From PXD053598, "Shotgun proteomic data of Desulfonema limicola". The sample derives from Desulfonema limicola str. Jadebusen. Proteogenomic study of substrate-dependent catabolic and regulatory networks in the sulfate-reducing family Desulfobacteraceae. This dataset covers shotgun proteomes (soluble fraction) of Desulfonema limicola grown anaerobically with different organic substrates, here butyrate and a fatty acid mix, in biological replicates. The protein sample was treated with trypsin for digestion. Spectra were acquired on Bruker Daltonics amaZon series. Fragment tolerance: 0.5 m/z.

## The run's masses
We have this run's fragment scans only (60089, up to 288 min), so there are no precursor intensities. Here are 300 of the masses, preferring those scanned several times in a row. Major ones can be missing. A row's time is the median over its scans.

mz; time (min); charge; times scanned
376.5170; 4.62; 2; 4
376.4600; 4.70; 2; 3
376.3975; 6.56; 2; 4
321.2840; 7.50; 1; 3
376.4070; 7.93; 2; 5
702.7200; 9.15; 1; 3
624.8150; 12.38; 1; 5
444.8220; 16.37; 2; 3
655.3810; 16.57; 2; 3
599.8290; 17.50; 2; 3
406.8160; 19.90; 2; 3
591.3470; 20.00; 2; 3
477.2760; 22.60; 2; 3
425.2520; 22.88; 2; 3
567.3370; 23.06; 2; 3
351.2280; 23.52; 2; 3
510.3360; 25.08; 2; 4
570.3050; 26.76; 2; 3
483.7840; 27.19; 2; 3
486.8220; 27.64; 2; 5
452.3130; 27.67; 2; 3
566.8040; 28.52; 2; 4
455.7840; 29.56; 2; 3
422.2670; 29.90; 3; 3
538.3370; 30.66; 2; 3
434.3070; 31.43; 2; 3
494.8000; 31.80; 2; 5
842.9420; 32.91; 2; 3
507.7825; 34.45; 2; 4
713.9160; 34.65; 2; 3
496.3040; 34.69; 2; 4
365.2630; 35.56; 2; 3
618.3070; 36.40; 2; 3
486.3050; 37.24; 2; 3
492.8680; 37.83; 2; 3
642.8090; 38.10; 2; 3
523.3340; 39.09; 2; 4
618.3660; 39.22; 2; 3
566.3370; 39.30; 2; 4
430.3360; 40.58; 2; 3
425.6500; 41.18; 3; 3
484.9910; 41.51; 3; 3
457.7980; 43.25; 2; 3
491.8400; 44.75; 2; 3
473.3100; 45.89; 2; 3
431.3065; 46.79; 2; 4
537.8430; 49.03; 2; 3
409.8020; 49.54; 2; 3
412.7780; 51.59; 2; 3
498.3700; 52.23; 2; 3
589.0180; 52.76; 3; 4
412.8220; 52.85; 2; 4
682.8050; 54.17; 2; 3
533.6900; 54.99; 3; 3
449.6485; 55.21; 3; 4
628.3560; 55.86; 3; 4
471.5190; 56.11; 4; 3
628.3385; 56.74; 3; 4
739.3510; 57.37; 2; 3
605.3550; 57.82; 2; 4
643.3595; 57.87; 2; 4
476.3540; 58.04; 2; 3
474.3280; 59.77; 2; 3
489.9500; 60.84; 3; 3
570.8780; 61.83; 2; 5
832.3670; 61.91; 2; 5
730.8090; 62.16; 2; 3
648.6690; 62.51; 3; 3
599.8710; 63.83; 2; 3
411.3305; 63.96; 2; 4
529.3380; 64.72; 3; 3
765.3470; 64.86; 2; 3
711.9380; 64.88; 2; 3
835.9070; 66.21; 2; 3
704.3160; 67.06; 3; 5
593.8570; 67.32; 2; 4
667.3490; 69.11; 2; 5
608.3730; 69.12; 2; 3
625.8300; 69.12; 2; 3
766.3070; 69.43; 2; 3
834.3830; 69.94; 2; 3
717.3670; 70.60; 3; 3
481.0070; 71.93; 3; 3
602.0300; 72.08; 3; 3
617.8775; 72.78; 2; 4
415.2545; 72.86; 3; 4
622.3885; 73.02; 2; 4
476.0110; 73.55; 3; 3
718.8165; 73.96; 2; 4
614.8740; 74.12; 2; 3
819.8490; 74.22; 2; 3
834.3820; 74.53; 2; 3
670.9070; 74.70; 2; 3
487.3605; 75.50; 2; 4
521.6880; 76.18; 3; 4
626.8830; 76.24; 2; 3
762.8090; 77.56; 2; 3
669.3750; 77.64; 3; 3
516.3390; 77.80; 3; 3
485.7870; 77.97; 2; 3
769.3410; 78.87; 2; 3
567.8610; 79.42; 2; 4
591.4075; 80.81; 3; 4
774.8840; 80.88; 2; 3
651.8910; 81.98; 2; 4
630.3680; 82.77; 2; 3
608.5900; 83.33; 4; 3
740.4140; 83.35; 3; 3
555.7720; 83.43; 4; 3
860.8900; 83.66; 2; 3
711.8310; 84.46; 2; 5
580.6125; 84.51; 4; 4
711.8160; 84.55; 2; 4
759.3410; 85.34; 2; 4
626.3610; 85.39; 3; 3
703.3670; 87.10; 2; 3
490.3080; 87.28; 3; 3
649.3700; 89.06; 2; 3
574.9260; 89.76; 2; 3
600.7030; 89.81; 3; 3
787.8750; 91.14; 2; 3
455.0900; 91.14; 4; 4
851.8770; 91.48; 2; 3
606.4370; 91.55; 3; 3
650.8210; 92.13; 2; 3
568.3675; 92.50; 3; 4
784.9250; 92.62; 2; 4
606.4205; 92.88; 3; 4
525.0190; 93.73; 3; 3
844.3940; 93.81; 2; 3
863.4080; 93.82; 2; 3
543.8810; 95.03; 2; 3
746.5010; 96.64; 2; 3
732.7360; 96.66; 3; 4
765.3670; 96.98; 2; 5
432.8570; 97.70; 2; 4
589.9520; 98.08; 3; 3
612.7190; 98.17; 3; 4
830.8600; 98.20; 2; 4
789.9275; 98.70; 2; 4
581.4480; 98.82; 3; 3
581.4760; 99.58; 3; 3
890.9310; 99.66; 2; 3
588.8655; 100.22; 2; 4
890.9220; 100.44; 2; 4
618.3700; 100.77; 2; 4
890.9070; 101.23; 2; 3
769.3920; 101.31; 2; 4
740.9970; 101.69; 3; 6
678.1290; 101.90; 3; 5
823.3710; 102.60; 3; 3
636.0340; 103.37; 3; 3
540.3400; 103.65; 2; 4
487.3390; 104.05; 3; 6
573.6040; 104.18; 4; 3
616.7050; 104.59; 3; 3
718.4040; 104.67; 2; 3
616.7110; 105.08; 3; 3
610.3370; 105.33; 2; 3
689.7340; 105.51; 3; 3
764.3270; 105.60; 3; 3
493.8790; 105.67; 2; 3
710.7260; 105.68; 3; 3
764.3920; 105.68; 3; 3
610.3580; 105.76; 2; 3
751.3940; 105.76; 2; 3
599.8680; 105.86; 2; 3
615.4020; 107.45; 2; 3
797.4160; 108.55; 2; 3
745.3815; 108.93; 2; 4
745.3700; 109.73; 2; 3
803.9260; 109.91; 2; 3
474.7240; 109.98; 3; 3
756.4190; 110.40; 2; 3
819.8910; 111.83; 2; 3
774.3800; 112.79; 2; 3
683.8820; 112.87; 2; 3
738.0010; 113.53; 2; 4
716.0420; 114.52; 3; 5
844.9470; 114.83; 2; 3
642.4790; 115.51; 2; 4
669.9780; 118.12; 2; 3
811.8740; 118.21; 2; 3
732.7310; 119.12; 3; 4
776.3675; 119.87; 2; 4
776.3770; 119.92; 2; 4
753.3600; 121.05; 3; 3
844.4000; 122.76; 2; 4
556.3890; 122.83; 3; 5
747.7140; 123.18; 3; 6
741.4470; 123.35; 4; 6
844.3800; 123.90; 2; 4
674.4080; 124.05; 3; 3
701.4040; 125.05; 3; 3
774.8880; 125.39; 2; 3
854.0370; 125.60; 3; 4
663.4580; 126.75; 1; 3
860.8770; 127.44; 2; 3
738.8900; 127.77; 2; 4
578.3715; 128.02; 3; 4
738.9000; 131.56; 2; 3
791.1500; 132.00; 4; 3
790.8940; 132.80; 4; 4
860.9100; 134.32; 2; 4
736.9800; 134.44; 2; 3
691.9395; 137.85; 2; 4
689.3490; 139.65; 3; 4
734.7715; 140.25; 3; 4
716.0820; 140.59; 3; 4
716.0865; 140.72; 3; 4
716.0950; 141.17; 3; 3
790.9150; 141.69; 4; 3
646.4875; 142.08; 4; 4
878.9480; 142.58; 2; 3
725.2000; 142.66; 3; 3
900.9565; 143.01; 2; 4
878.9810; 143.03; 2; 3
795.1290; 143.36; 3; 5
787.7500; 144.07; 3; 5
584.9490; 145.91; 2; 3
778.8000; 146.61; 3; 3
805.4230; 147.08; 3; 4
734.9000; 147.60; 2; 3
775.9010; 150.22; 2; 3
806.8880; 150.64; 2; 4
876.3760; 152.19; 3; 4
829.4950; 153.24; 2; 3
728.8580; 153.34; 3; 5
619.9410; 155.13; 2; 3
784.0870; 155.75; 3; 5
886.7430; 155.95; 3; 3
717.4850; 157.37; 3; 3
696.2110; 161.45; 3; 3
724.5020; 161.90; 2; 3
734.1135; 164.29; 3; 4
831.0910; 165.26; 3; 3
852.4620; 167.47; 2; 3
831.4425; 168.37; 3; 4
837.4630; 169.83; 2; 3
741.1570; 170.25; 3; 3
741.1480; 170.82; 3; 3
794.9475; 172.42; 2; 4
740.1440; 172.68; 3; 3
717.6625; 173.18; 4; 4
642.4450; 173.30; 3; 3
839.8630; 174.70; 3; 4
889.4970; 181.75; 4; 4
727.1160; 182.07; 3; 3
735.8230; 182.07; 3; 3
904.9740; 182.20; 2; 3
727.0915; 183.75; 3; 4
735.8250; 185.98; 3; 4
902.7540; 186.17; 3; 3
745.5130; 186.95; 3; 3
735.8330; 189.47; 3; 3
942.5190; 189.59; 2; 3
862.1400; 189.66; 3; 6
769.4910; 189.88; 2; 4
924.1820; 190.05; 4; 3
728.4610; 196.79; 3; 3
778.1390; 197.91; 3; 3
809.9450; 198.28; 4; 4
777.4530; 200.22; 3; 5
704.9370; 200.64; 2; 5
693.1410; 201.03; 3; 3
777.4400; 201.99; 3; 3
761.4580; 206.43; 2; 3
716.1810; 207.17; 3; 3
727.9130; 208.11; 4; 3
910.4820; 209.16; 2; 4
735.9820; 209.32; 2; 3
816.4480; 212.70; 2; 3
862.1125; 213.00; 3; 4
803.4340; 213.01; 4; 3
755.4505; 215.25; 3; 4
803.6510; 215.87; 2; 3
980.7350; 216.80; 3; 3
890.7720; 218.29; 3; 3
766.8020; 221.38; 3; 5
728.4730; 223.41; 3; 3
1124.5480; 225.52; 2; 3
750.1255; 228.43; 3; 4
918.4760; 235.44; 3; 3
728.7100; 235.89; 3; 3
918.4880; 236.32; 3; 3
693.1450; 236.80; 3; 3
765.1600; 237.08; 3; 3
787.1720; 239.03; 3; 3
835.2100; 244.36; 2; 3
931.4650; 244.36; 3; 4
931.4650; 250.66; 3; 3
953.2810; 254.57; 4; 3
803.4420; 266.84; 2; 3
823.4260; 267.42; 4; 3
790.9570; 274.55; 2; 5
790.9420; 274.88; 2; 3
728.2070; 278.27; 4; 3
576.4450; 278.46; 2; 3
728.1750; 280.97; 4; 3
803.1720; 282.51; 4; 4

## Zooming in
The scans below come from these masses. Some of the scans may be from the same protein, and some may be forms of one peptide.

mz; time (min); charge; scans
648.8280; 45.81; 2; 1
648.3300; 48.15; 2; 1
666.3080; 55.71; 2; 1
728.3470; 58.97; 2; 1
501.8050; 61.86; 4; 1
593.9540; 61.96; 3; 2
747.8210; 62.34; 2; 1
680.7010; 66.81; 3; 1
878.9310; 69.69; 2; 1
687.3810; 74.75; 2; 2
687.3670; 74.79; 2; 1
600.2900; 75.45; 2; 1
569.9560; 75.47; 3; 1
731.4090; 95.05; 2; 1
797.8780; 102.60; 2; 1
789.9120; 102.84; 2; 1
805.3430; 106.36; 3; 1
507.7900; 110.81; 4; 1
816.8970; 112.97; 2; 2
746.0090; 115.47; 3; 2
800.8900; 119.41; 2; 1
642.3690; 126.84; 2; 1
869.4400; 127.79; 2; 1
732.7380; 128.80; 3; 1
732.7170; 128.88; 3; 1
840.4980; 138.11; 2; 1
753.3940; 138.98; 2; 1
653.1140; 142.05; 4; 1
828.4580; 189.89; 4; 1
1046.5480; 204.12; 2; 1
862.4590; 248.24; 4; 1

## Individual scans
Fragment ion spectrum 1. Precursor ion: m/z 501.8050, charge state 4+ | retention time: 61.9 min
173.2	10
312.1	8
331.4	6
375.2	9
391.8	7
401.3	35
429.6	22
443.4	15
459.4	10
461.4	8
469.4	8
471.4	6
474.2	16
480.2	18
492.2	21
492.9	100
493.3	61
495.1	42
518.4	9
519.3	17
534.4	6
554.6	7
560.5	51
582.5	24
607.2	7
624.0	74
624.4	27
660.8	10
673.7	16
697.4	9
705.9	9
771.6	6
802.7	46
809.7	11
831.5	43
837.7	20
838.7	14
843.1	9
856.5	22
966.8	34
Peptide candidates: no confident match

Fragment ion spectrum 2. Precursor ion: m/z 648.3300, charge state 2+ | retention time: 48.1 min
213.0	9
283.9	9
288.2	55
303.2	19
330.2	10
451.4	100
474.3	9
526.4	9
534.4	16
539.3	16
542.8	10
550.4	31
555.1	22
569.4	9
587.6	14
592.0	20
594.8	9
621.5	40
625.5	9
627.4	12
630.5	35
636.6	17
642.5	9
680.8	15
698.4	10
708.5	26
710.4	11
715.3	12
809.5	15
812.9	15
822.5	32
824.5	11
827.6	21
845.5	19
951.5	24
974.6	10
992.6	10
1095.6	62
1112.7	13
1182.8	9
Peptide candidates:
1. ISGSENSAVFER, probability 99%
Peak annotations:
451.4 → y3
474.3 → b5
550.4 → y4
592.0 → y11^2+
621.5 → y5
708.5 → y6
822.5 → y7
845.5 → b9
951.5 → y8
974.6 → b10-H2O
992.6 → b10
1095.6 → y10

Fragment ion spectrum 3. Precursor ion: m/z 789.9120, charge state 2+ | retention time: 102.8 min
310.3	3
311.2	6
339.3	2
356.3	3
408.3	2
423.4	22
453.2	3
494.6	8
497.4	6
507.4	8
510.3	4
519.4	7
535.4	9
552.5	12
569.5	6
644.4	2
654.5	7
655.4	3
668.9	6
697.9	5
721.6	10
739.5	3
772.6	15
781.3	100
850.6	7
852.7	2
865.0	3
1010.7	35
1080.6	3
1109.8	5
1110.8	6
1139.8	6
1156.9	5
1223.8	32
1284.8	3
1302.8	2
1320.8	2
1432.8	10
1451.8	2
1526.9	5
Peptide candidates:
1. ANGINVC(+57.02)ENLAYLK, probability 99%
Peak annotations:
339.3 → b4-NH3
356.3 → b4
423.4 → y3
453.2 → b5-NH3
494.6 → y4
552.5 → b6-NH3
569.5 → b6
721.6 → y6
781.3 → prec-H2O^2+
850.6 → y7
1010.7 → y8
1109.8 → y9
1139.8 → b11-NH3
1156.9 → b11
1223.8 → y10
1302.8 → b12-NH3
1432.8 → b13

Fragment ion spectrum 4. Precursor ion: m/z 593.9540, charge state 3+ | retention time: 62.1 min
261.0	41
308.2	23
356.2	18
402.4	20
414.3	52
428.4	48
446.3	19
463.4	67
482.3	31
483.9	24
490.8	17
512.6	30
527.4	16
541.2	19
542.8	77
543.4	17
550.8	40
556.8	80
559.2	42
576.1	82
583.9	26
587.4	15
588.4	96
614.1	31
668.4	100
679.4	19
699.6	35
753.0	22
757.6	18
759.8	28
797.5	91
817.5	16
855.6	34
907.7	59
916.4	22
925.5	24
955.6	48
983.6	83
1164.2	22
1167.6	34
Peptide candidates:
1. VGHEYLGVQEADGYDK, probability 99%
Peak annotations:
428.4 → b8^2+
463.4 → y8^2+
482.3 → y4
541.2 → y10^2+
556.8 → b10^2+
588.4 → prec-H2O^3+
668.4 → y6
679.4 → y12^2+
699.6 → b6
759.8 → b14^2+
797.5 → y7
817.5 → b15^2+
855.6 → b8
925.5 → y8
983.6 → b9

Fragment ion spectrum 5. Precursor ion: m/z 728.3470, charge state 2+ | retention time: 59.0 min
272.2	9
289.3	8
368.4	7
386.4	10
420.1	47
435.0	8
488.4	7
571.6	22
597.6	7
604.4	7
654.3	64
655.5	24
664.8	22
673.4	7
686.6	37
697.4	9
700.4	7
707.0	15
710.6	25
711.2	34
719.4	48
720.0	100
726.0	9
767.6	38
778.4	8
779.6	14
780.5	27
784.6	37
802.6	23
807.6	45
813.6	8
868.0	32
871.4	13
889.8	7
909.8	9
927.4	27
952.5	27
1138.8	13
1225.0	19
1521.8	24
Peptide candidates:
1. SGSSGQGQISFMNR, probability 99%
Peak annotations:
272.2 → y2-NH3
289.3 → y2
420.1 → y3
654.3 → y5
655.5 → y5 iso1
719.4 → prec-H2O^2+
767.6 → y6
802.6 → b9
871.4 → b10-H2O
952.5 → y8

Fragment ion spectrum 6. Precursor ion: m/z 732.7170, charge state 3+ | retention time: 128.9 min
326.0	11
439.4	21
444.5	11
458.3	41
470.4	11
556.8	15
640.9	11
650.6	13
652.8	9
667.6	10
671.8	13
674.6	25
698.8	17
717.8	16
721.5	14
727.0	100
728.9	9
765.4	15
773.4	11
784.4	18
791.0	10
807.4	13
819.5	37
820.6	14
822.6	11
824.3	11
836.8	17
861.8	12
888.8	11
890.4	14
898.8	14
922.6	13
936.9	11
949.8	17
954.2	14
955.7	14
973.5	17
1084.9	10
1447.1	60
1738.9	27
Peptide candidates:
1. IIVIPFGESQPVATNATPEGR, probability 90%
Peak annotations:
326.0 → b3
439.4 → b4
458.3 → y4
556.8 → y11^2+
640.9 → b12^2+
667.6 → b13-H2O^2+
728.9 → y14^2+
784.4 → b15^2+
819.5 → b16^2+
1084.9 → b10
1738.9 → b17

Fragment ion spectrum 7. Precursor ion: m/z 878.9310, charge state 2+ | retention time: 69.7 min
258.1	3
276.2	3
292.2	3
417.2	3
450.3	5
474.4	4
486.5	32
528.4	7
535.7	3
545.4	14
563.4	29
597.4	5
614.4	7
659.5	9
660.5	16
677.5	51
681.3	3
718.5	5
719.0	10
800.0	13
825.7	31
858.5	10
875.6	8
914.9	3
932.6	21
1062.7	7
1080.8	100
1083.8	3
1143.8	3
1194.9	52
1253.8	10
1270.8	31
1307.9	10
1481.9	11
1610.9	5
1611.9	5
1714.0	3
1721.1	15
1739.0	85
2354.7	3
Peptide candidates:
1. ASYQINPTGPNQPIEK, probability 99%
Peak annotations:
276.2 → y2
450.3 → b4
486.5 → y4
545.4 → b5-H2O
563.4 → b5
597.4 → y5-NH3
614.4 → y5
659.5 → b6-H2O
660.5 → b6-NH3
677.5 → b6
718.5 → y13^2+
800.0 → y14^2+
825.7 → y7
858.5 → b8-NH3
875.6 → b8
932.6 → b9
1062.7 → y10-H2O
1080.8 → y10
1143.8 → b11
1194.9 → y11
1253.8 → b12-H2O
1307.9 → y12
1481.9 → b14
1610.9 → b15
1611.9 → b15 iso1

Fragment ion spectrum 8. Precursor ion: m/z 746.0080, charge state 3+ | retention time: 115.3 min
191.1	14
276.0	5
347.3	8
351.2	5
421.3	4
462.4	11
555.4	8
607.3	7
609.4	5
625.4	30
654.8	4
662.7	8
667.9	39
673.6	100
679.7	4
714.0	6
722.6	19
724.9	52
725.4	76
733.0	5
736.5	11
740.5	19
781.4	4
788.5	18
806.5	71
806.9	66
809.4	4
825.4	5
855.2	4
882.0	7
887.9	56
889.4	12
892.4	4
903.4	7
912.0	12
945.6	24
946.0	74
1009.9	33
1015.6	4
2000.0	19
Peptide candidates:
1. AFQDYYPEILSHC(+57.02)YGC(+57.02)GR, probability 90%
Peak annotations:
191.1 → a2
347.3 → b3
462.4 → b4
555.4 → y9^2+ or b9-H2O^2+
607.3 → b5-H2O
625.4 → b5
673.6 → y16^3+
722.6 → y17^3+
724.9 → y12^2+
733.0 → b12^2+
740.5 → prec-H2O^3+
788.5 → b6
806.5 → y13^2+
887.9 → y14^2+
892.4 → y7-NH3
945.6 → y15^2+
1009.9 → y16^2+
2000.0 → y16-H2O

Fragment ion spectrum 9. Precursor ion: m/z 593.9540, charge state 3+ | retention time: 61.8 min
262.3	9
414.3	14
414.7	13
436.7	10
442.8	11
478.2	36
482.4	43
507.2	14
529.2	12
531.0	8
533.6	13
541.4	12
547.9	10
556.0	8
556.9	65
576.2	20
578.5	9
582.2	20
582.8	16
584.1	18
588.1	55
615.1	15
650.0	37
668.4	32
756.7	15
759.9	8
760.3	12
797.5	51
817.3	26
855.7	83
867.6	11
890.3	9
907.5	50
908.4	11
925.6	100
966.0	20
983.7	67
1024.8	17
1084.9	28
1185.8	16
The same precursor as scan 4 and at about the same time. The peaks in common include that scan's b9, b10^2+, b14^2+, y4, y6, y7, y8 and y10^2+.
Peptide candidates:
1. VGHEYLGVQEADGYDK, probability 99%
Peak annotations:
262.3 → y2
482.4 → y4
541.4 → y10^2+
547.9 → b10-H2O^2+
556.9 → b10^2+
588.1 → prec-H2O^3+
650.0 → b12^2+
668.4 → y6
756.7 → b7
760.3 → b14^2+
797.5 → y7
855.7 → b8
925.6 → y8
983.7 → b9
1024.8 → y9

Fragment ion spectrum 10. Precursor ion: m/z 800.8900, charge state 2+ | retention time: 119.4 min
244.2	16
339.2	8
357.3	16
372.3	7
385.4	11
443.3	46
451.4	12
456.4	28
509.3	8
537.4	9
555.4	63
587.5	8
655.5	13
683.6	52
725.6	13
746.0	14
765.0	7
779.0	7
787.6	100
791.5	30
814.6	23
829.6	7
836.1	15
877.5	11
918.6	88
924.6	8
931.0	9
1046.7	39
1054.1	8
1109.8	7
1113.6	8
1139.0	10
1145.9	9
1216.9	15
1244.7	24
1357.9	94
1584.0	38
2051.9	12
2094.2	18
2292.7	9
Peptide candidates:
1. GEVVAVQMPDSMLPK, probability 99%
Peak annotations:
244.2 → y2
357.3 → y3 or a4
385.4 → b4
456.4 → b5
537.4 → b6-H2O
555.4 → b6
655.5 → a7
683.6 → b7
787.6 → y7
791.5 → prec-H2O^2+
814.6 → b8
918.6 → y8
1046.7 → y9
1113.6 → b11
1145.9 → y10
1216.9 → y11
1244.7 → b12
1357.9 → b13

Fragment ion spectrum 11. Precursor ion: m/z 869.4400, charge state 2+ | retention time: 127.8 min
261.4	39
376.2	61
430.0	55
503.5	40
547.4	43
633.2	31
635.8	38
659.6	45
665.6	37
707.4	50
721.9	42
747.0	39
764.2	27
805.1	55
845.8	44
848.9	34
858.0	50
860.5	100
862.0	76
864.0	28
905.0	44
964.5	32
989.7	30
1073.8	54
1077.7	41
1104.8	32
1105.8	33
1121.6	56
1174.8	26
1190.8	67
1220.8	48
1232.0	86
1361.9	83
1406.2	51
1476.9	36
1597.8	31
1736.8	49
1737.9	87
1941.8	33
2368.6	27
Peptide candidates:
1. M(+15.99)VASLDDPYILINEK isolated at M+1, probability 60%
2. M(+15.99)VASLDDPYILIN(+0.98)EK, probability 5%
3. none of these, probability 35%
Peak annotations for the leading candidate:
503.5 → y4
633.2 → b6
989.7 → y8
1104.8 → y9
1121.6 → b10

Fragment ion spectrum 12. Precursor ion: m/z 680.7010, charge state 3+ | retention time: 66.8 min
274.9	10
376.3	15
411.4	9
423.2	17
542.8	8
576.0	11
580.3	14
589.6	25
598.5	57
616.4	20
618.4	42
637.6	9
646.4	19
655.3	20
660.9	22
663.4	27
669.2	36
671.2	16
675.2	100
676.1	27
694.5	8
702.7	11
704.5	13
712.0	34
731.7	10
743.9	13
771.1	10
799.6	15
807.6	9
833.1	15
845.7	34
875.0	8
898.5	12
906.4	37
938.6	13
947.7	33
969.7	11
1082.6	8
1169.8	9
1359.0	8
Peptide candidates:
1. IDNTGDKPQLININQTQK, probability 99%
Peak annotations:
376.3 → y3
423.2 → y7^2+
598.5 → b11^2+
616.4 → b6
618.4 → y5
646.4 → b12-H2O^2+
655.3 → b12^2+
712.0 → b13^2+
833.1 → b15^2+
845.7 → y7
906.4 → y16^2+
938.6 → b17-H2O^2+
947.7 → b17^2+
1082.6 → b10

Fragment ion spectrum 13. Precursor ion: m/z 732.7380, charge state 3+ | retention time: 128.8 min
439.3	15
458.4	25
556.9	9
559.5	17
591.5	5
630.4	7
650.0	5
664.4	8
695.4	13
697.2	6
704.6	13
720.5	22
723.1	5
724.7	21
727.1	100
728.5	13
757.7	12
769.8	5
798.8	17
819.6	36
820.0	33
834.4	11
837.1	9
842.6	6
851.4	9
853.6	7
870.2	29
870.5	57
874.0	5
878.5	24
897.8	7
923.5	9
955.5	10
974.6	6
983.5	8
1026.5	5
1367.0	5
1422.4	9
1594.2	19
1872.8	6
The same precursor as scan 6 and at about the same time. The peaks in common include scan 6's b4, b16^2+, y4 and y11^2+.
Peptide candidates:
1. IIVIPFGESQPVATNATPEGR, probability 90%
Peak annotations:
439.3 → b4
458.4 → y4
556.9 → y11^2+
559.5 → y5
591.5 → b11^2+
630.4 → y6
664.4 → y13^2+
757.7 → y15^2+
819.6 → b16^2+
870.5 → b17^2+
983.5 → b19^2+

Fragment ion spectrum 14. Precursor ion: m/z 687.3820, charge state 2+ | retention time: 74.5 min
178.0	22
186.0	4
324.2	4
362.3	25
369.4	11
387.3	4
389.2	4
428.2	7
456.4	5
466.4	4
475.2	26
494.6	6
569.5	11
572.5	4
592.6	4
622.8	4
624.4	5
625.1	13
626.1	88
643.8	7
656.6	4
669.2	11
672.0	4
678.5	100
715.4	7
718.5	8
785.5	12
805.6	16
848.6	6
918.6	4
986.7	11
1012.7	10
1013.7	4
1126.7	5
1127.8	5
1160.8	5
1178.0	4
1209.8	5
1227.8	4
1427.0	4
Peptide candidates:
1. NVLEISEQVNTK, probability 99%
Peak annotations:
362.3 → y3
456.4 → b4
569.5 → b5
572.5 → y5-NH3
656.6 → b6
678.5 → prec-H2O^2+
718.5 → y6
785.5 → b7
805.6 → y7
918.6 → y8
1012.7 → b9
1013.7 → b9 iso1
1126.7 → b10
1160.8 → y10
1209.8 → b11-H2O
1227.8 → b11

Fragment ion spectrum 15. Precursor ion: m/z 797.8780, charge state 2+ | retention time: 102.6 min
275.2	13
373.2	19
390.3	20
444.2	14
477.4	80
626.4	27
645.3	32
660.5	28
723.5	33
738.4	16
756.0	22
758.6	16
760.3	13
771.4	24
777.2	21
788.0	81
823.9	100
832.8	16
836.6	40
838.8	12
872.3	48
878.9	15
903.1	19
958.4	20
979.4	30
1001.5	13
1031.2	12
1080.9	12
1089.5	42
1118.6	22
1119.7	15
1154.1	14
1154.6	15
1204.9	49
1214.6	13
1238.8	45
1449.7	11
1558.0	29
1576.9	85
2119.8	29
Peptide candidates:
1. GADISADEIFVSDGAK, probability 99%
Peak annotations:
275.2 → y3
373.2 → y4-NH3
390.3 → y4
444.2 → b5
477.4 → y5
723.5 → y7
836.6 → y8
1001.5 → b10-H2O
1118.6 → b11
1119.7 → b11 iso1
1238.8 → y12

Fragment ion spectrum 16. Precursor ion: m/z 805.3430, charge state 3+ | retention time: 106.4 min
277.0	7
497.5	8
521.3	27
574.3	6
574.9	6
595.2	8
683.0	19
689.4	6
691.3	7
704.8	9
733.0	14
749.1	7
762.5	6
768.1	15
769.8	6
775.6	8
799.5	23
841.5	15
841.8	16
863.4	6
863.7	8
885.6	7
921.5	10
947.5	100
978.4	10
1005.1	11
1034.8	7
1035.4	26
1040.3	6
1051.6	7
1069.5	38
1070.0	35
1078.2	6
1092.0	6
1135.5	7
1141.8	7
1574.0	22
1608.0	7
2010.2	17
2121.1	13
Peptide candidates:
1. YLEDPDFYHVSEETDIDNGR, probability 99%
Peak annotations:
277.0 → b2
521.3 → b4
574.3 → y5
689.4 → y6
733.0 → b6
768.1 → y13^2+
799.5 → prec-H2O^3+
841.8 → y14^2+
863.7 → b14^2+
947.5 → y16^2+
1005.1 → y17^2+
1035.4 → b17^2+
1069.5 → y18^2+
1092.0 → b18^2+
1135.5 → y10

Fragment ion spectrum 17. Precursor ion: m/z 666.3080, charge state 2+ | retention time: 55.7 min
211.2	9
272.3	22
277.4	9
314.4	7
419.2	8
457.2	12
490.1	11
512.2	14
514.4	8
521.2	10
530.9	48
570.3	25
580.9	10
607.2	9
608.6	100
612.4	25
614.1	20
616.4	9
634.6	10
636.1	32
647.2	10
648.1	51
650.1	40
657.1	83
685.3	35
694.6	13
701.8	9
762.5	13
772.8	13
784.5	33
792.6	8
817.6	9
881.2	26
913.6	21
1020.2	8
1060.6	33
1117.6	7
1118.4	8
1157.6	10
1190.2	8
Peptide candidates:
1. DGVFEVDEEHR, probability 99%
Peak annotations:
272.3 → b3
419.2 → b4
457.2 → y7^2+
530.9 → y8^2+
570.3 → y4
647.2 → b6
657.1 → prec-H2O^2+
685.3 → y5
762.5 → b7
784.5 → y6
913.6 → y7
1060.6 → y8
1157.6 → b10

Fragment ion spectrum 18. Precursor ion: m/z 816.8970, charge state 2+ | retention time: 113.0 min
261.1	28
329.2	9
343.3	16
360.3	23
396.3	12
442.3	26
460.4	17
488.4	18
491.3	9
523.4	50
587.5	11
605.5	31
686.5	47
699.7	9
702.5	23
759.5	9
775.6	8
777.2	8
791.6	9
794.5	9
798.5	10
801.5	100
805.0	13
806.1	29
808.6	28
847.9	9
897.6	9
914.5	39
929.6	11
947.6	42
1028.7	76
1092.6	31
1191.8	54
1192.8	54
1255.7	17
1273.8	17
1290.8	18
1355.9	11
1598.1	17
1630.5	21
Peptide candidates:
1. LGGDVYNLDYYVNK, probability 99%
Peak annotations:
261.1 → y2
343.3 → b4
360.3 → y3
442.3 → b5
523.4 → y4
587.5 → y9-H2O^2+ or b6-H2O
605.5 → b6
686.5 → y5
702.5 → b7-NH3
801.5 → y6
897.6 → y7-NH3
914.5 → y7
929.6 → b9-H2O
947.6 → b9
1028.7 → y8
1092.6 → b10-H2O
1191.8 → y9
1255.7 → b11-H2O
1273.8 → b11 or y10-NH3
1290.8 → y10

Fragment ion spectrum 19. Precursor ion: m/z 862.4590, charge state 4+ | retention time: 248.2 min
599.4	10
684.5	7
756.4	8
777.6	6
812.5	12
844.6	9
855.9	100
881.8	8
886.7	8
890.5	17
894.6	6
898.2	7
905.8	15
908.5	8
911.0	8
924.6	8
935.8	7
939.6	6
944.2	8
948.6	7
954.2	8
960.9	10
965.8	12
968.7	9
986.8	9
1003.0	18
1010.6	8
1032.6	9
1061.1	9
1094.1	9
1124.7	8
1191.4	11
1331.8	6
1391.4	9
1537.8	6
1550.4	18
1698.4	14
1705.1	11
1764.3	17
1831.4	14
Peptide candidates:
1. NSKMSLSEM(+15.99)QSSIALIPSKETEIALIQAAIVK, probability 30%
2. NSKM(+15.99)SLSEMQSSIALIPSKETEIALIQAAIVK, probability 25%
3. none of these, probability 45%
Peak annotations for the leading candidate:
812.5 → b15^2+
855.9 → y16^2+
894.6 → y25-H2O^3+
908.5 → b17-H2O^2+ or y9-H2O
960.9 → b18^2+
1061.1 → y20^2+
1550.4 → y29-H2O^2+

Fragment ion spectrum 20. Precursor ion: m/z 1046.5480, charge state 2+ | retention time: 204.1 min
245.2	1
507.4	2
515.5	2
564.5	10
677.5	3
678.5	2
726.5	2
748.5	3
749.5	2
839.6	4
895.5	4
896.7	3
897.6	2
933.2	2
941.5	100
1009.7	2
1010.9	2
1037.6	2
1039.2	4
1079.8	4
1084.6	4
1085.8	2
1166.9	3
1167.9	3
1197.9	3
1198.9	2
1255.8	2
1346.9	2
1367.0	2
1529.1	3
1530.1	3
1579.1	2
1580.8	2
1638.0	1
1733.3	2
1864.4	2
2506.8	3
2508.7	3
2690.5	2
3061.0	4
Peptide candidates:
1. IVPFGPDISSAIFALGFANR, probability 99%
Peak annotations:
507.4 → y4
564.5 → y5
677.5 → y6
726.5 → b7
748.5 → y7
839.6 → b8
895.5 → y8
1037.6 → prec-H2O^2+
1079.8 → y10
1084.6 → b11
1085.8 → b11 iso1
1166.9 → y11
1197.9 → b12
1198.9 → b12 iso1
1367.0 → y13
1529.1 → b15

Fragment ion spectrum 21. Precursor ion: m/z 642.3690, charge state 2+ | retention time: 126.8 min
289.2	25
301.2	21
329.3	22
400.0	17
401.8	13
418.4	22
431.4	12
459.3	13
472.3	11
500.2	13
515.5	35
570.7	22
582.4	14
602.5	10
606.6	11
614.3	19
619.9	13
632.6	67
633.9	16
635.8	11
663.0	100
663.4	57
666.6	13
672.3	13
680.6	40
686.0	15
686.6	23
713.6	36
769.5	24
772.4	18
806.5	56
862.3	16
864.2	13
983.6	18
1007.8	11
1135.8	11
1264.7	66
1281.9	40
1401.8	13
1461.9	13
Peptide candidates:
1. TLADAVVVTLGPK, probability 95%
Peak annotations:
301.2 → y3
472.3 → b5
500.2 → y10^2+
515.5 → y5
614.3 → y6
713.6 → y7
769.5 → b8
983.6 → b10

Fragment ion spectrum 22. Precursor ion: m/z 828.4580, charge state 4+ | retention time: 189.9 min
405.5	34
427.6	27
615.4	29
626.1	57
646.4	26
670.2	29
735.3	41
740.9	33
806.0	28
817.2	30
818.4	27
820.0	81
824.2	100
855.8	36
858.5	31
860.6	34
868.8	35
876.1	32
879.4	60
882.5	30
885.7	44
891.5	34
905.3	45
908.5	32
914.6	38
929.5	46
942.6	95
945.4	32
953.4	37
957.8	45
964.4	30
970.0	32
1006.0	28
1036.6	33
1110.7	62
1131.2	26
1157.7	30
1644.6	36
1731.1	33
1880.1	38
Peptide candidates: none found

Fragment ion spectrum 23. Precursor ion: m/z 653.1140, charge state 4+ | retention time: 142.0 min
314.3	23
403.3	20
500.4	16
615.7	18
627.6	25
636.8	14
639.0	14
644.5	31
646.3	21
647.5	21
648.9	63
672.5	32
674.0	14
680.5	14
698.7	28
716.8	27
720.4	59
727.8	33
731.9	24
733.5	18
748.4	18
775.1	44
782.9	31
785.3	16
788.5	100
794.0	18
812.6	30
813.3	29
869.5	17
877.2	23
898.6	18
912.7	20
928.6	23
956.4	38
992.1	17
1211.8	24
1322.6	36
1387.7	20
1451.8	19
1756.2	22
Peptide candidates:
1. FVTGSLHVDYLRPTPIDAPLELR, probability 90%
Peak annotations:
314.3 → y5^2+
627.6 → y5
648.9 → prec-H2O^4+
680.5 → y6-H2O or y12-H2O^2+
698.7 → y6
731.9 → b20^3+
775.1 → b21^3+
785.3 → b14-H2O^2+ or b14-NH3^2+
788.5 → y21^3+
794.0 → b14^2+
812.6 → b22^3+
928.6 → a9
956.4 → b9 or b17^2+
992.1 → b18^2+

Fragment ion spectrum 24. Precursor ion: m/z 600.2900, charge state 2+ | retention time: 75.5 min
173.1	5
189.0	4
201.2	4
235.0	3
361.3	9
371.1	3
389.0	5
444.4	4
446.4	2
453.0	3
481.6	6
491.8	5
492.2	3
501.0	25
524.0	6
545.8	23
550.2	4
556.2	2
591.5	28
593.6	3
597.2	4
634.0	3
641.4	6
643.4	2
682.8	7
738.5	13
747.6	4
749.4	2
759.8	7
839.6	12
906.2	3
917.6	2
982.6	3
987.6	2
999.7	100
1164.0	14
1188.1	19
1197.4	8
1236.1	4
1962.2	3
Peptide candidates:
1. TVC(+57.02)TGVEMFR, probability 80%
2. none of these, probability 20%
Peak annotations:
201.2 → b2
361.3 → b3
444.4 → b4-H2O
591.5 → prec-H2O^2+
738.5 → y6
747.6 → b7
839.6 → y7
982.6 → y8-NH3
999.7 → y8

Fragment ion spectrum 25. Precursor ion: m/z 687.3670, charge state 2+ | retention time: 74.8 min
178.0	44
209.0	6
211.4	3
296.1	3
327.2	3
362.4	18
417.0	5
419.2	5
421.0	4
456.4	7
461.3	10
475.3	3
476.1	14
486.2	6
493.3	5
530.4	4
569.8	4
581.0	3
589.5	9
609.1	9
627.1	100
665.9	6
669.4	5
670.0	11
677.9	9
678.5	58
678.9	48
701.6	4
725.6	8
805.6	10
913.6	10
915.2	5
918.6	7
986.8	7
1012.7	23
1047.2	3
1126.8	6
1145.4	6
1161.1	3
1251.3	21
The same precursor as scan 14 and at about the same time. Shared peaks include scan 14's b4, b9, b10, y3, y7 and y8.
Peptide candidates:
1. NVLEISEQVNTK, probability 99%
Peak annotations:
327.2 → b3
362.4 → y3
456.4 → b4
461.3 → y4
581.0 → y10^2+
589.5 → y5
678.5 → prec-H2O^2+
701.6 → y6-NH3
805.6 → y7
913.6 → b8
918.6 → y8
1012.7 → b9
1126.8 → b10

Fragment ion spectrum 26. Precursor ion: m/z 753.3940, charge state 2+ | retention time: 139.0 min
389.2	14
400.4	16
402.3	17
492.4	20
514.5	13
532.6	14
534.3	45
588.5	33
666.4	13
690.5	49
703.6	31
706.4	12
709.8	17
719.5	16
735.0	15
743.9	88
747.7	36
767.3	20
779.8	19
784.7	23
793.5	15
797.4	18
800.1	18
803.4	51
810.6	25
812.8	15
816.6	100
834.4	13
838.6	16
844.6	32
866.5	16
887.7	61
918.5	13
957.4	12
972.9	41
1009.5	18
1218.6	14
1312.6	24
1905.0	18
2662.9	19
Peptide candidates:
1. GVYDVGVIDWNIR, probability 99%
Peak annotations:
402.3 → y3
534.3 → b5
588.5 → y4
690.5 → b7
703.6 → y5
743.9 → prec-H2O^2+
803.4 → b8
816.6 → y6
918.5 → b9
972.9 → y8
1218.6 → b11

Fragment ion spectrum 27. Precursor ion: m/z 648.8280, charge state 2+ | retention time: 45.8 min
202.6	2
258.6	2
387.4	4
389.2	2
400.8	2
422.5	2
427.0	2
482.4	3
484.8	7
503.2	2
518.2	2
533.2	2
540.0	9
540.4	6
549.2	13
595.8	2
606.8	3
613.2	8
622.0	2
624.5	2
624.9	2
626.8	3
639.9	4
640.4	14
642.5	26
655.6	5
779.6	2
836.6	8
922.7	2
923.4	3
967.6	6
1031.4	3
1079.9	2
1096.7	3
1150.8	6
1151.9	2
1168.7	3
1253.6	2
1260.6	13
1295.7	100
Peptide candidates:
1. AEEMGHPGLLDK, probability 99%
Peak annotations:
518.2 → b5
540.0 → y10-H2O^2+
549.2 → y10^2+
624.5 → y6-H2O
639.9 → prec-H2O^2+
642.5 → y6
779.6 → y7
836.6 → y8
967.6 → y9
1096.7 → y10

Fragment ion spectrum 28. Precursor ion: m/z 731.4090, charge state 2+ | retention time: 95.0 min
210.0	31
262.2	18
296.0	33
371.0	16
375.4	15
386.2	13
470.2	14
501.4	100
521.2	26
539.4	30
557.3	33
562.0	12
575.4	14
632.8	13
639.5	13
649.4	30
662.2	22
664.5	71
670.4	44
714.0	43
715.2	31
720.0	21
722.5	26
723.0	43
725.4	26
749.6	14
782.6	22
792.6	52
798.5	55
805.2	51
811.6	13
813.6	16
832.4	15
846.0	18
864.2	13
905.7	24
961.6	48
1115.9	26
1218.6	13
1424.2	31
Peptide candidates:
1. IAQIMIQYPQTR, probability 99%
Peak annotations:
386.2 → y3-H2O
501.4 → y4
539.4 → b5-H2O
557.3 → b5
575.4 → y9^2+
639.5 → y10^2+
664.5 → y5
670.4 → b6
722.5 → prec-H2O^2+
792.6 → y6
798.5 → b7
905.7 → y7
961.6 → b8

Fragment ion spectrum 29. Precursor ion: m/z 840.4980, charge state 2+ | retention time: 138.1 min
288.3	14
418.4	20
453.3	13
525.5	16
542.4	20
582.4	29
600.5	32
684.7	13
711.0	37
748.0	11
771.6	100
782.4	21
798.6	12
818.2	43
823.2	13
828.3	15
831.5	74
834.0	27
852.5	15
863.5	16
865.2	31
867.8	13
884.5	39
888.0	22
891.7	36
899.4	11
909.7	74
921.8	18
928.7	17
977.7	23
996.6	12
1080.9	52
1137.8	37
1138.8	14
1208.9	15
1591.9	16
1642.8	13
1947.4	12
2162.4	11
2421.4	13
Peptide candidates:
1. LGETAAGPVISPVDLIK, probability 90%
Peak annotations:
525.5 → b6-H2O
582.4 → b7-H2O
600.5 → b7
684.7 → y6
771.6 → y7
831.5 → prec-H2O^2+
867.8 → y8-NH3
884.5 → y8
891.7 → b10-H2O
909.7 → b10
996.6 → b11
1080.9 → y10
1137.8 → y11
1138.8 → y11 iso1
1208.9 → y12

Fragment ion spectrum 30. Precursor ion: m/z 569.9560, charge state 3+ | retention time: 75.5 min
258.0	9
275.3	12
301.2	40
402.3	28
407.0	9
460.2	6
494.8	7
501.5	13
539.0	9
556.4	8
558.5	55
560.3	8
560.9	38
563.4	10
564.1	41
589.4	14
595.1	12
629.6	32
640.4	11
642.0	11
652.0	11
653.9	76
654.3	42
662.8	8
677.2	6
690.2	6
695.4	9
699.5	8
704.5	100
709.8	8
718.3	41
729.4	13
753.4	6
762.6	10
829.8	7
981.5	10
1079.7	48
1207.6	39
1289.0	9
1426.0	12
Peptide candidates:
1. AC(+57.02)AEYGTQVVAGVTPGK, probability 99%
Peak annotations:
275.3 → a3
301.2 → y3
402.3 → y4
501.5 → y5
558.5 → y6
564.1 → prec-H2O^3+
629.6 → y7
653.9 → b13^2+
695.4 → b14-H2O^2+
704.5 → b14^2+
753.4 → b7
1079.7 → b10
1207.6 → b12

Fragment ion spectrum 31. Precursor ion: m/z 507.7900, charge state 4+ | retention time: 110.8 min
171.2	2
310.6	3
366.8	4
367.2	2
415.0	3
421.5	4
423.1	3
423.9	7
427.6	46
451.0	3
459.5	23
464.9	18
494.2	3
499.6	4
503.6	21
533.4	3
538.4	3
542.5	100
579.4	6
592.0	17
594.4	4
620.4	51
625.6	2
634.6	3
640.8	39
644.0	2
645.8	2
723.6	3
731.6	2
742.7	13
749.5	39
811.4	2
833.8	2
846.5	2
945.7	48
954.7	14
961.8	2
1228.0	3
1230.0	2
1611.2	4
Peptide candidates:
1. GIIHVNDPVEIVGIRPTAK, probability 99%
Peak annotations:
171.2 → b2
423.9 → b8^2+
427.6 → y12^3+
503.6 → prec-H2O^4+
533.4 → y10-H2O^2+
542.5 → y10^2+
592.0 → y11^2+
594.4 → b11^2+
620.4 → y17^3+
634.6 → b6
640.8 → y12^2+
731.6 → b7-H2O
742.7 → y7
749.5 → b7
846.5 → b8
945.7 → b9
954.7 → y9

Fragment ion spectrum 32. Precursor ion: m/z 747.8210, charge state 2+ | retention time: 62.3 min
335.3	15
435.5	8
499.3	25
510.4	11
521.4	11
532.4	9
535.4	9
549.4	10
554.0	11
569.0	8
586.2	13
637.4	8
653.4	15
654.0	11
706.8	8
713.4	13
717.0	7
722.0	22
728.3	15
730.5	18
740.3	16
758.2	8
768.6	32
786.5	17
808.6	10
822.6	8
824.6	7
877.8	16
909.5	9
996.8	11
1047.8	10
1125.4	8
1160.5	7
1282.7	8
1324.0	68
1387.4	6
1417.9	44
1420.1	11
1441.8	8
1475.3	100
Peptide candidates:
1. GNPTESSLC(+57.02)TLC(+57.02)R, probability 99%
Peak annotations:
335.3 → y2
499.3 → b5
532.4 → y4-NH3
549.4 → y4
586.2 → b6
653.4 → y11-H2O^2+
768.6 → b8-H2O
786.5 → b8
822.6 → y6
909.5 → y7
996.8 → y8
1125.4 → y9
1160.5 → b11
1324.0 → y11

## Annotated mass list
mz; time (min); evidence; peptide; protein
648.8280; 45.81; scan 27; AEEMGHPGLLDK; cdhC
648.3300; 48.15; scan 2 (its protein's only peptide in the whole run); ISGSENSAVFER; rpsA2 (rests on one peptide)
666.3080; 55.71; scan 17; DGVFEVDEEHR; Molybdenum formylmethanofuran dehydrogenase domain-containing protein (A0A975GJ05)
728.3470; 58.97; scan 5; SGSSGQGQISFMNR; TerD domain-containing protein (A0A975B8H6)
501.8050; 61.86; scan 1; unknown; -
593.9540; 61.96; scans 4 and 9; VGHEYLGVQEADGYDK; Sulfurtransferase TusA-like domain-containing protein (A0A975BC05)
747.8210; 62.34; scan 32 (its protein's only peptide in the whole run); GNPTESSLC(+57.02)TLC(+57.02)R; Glutamate synthase domain-containing protein (A0A975B790) (rests on one peptide)
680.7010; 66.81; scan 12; IDNTGDKPQLININQTQK; TerD domain-containing protein (A0A975B8H6)
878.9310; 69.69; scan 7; ASYQINPTGPNQPIEK; cdhC
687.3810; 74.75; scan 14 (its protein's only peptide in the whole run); NVLEISEQVNTK; 4Fe-4S ferredoxin iron-sulfur binding domain-containing protein (A0A975BD20) (rests on one peptide)
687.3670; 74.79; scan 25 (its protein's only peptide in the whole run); NVLEISEQVNTK; 4Fe-4S ferredoxin iron-sulfur binding domain-containing protein (A0A975BD20) (rests on one peptide)
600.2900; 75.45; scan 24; TVC(+57.02)TGVEMFR (uncertain); tuf1, if the peptide is right
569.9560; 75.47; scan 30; AC(+57.02)AEYGTQVVAGVTPGK; sucD
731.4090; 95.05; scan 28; IAQIMIQYPQTR; OmpA-like domain-containing protein (A0A975GGK6)
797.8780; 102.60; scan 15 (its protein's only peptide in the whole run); GADISADEIFVSDGAK; dapL (rests on one peptide)
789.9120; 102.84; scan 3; ANGINVC(+57.02)ENLAYLK; sucD
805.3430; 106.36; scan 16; YLEDPDFYHVSEETDIDNGR; cdhC
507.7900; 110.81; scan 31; GIIHVNDPVEIVGIRPTAK; tuf1
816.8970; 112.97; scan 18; LGGDVYNLDYYVNK; Pyruvate carboxylase subunit B, PycB-like (A0A975GFN9)
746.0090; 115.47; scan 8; AFQDYYPEILSHC(+57.02)YGC(+57.02)GR; Thioesterase superfamily protein (A0A975BCV5)
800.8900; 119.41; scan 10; GEVVAVQMPDSMLPK; Thioesterase superfamily protein (A0A975BCV5)
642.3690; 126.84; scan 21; TLADAVVVTLGPK; groL
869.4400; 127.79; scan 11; M(+15.99)VASLDDPYILINEK isolated at M+1 (uncertain); groL, if the peptide is right
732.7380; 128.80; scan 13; IIVIPFGESQPVATNATPEGR; OmpA-like domain-containing protein (A0A975GGK6)
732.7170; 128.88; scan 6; IIVIPFGESQPVATNATPEGR; OmpA-like domain-containing protein (A0A975GGK6)
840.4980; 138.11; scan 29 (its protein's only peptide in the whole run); LGETAAGPVISPVDLIK; Uncharacterized protein (A0A975GHD4) (rests on one peptide)
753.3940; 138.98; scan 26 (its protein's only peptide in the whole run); GVYDVGVIDWNIR; Nitric oxide reductase (A0A975B5P5) (rests on one peptide)
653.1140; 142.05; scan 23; FVTGSLHVDYLRPTPIDAPLELR; Thioesterase superfamily protein (A0A975BCV5)
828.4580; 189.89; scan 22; unknown; -
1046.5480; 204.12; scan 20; IVPFGPDISSAIFALGFANR; cdhC
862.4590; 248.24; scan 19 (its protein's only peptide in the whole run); NSKMSLSEM(+15.99)QSSIALIPSKETEIALIQAAIVK (only a guess); BREX system P-loop protein BrxC (A0A975BDP6), if the peptide is right (rests on one peptide)

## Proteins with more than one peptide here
- Scans 3 and 30: 2 peptides of Succinate--CoA ligase [ADP-forming] subunit alpha (sucD, A0A975GFM0). These scans cover residues 27-43 and 268-281 of its 289 residues.
- Scans 5 and 12: 2 peptides of TerD domain-containing protein (dnl_28450, A0A975B8H6). These scans cover residues 239-252 and 339-356 of its 365 residues.
- Scans 6, 13 and 28: 2 peptides of OmpA-like domain-containing protein (dnl_26690, A0A975GGK6). These scans cover residues 129-140 and 181-201 of its 217 residues.
- Scans 7, 16, 20 and 27: 4 peptides of CO-methylating acetyl-CoA synthase (cdhC, A0A975B8J2). These scans cover residues 109-128, 209-228, 546-561 and 694-705 of its 737 residues.
- Scans 8, 10 and 23: 3 peptides of Thioesterase superfamily protein (dnl_52400, A0A975BCV5). These scans cover residues 5-22, 93-115 and 142-156 of its 157 residues.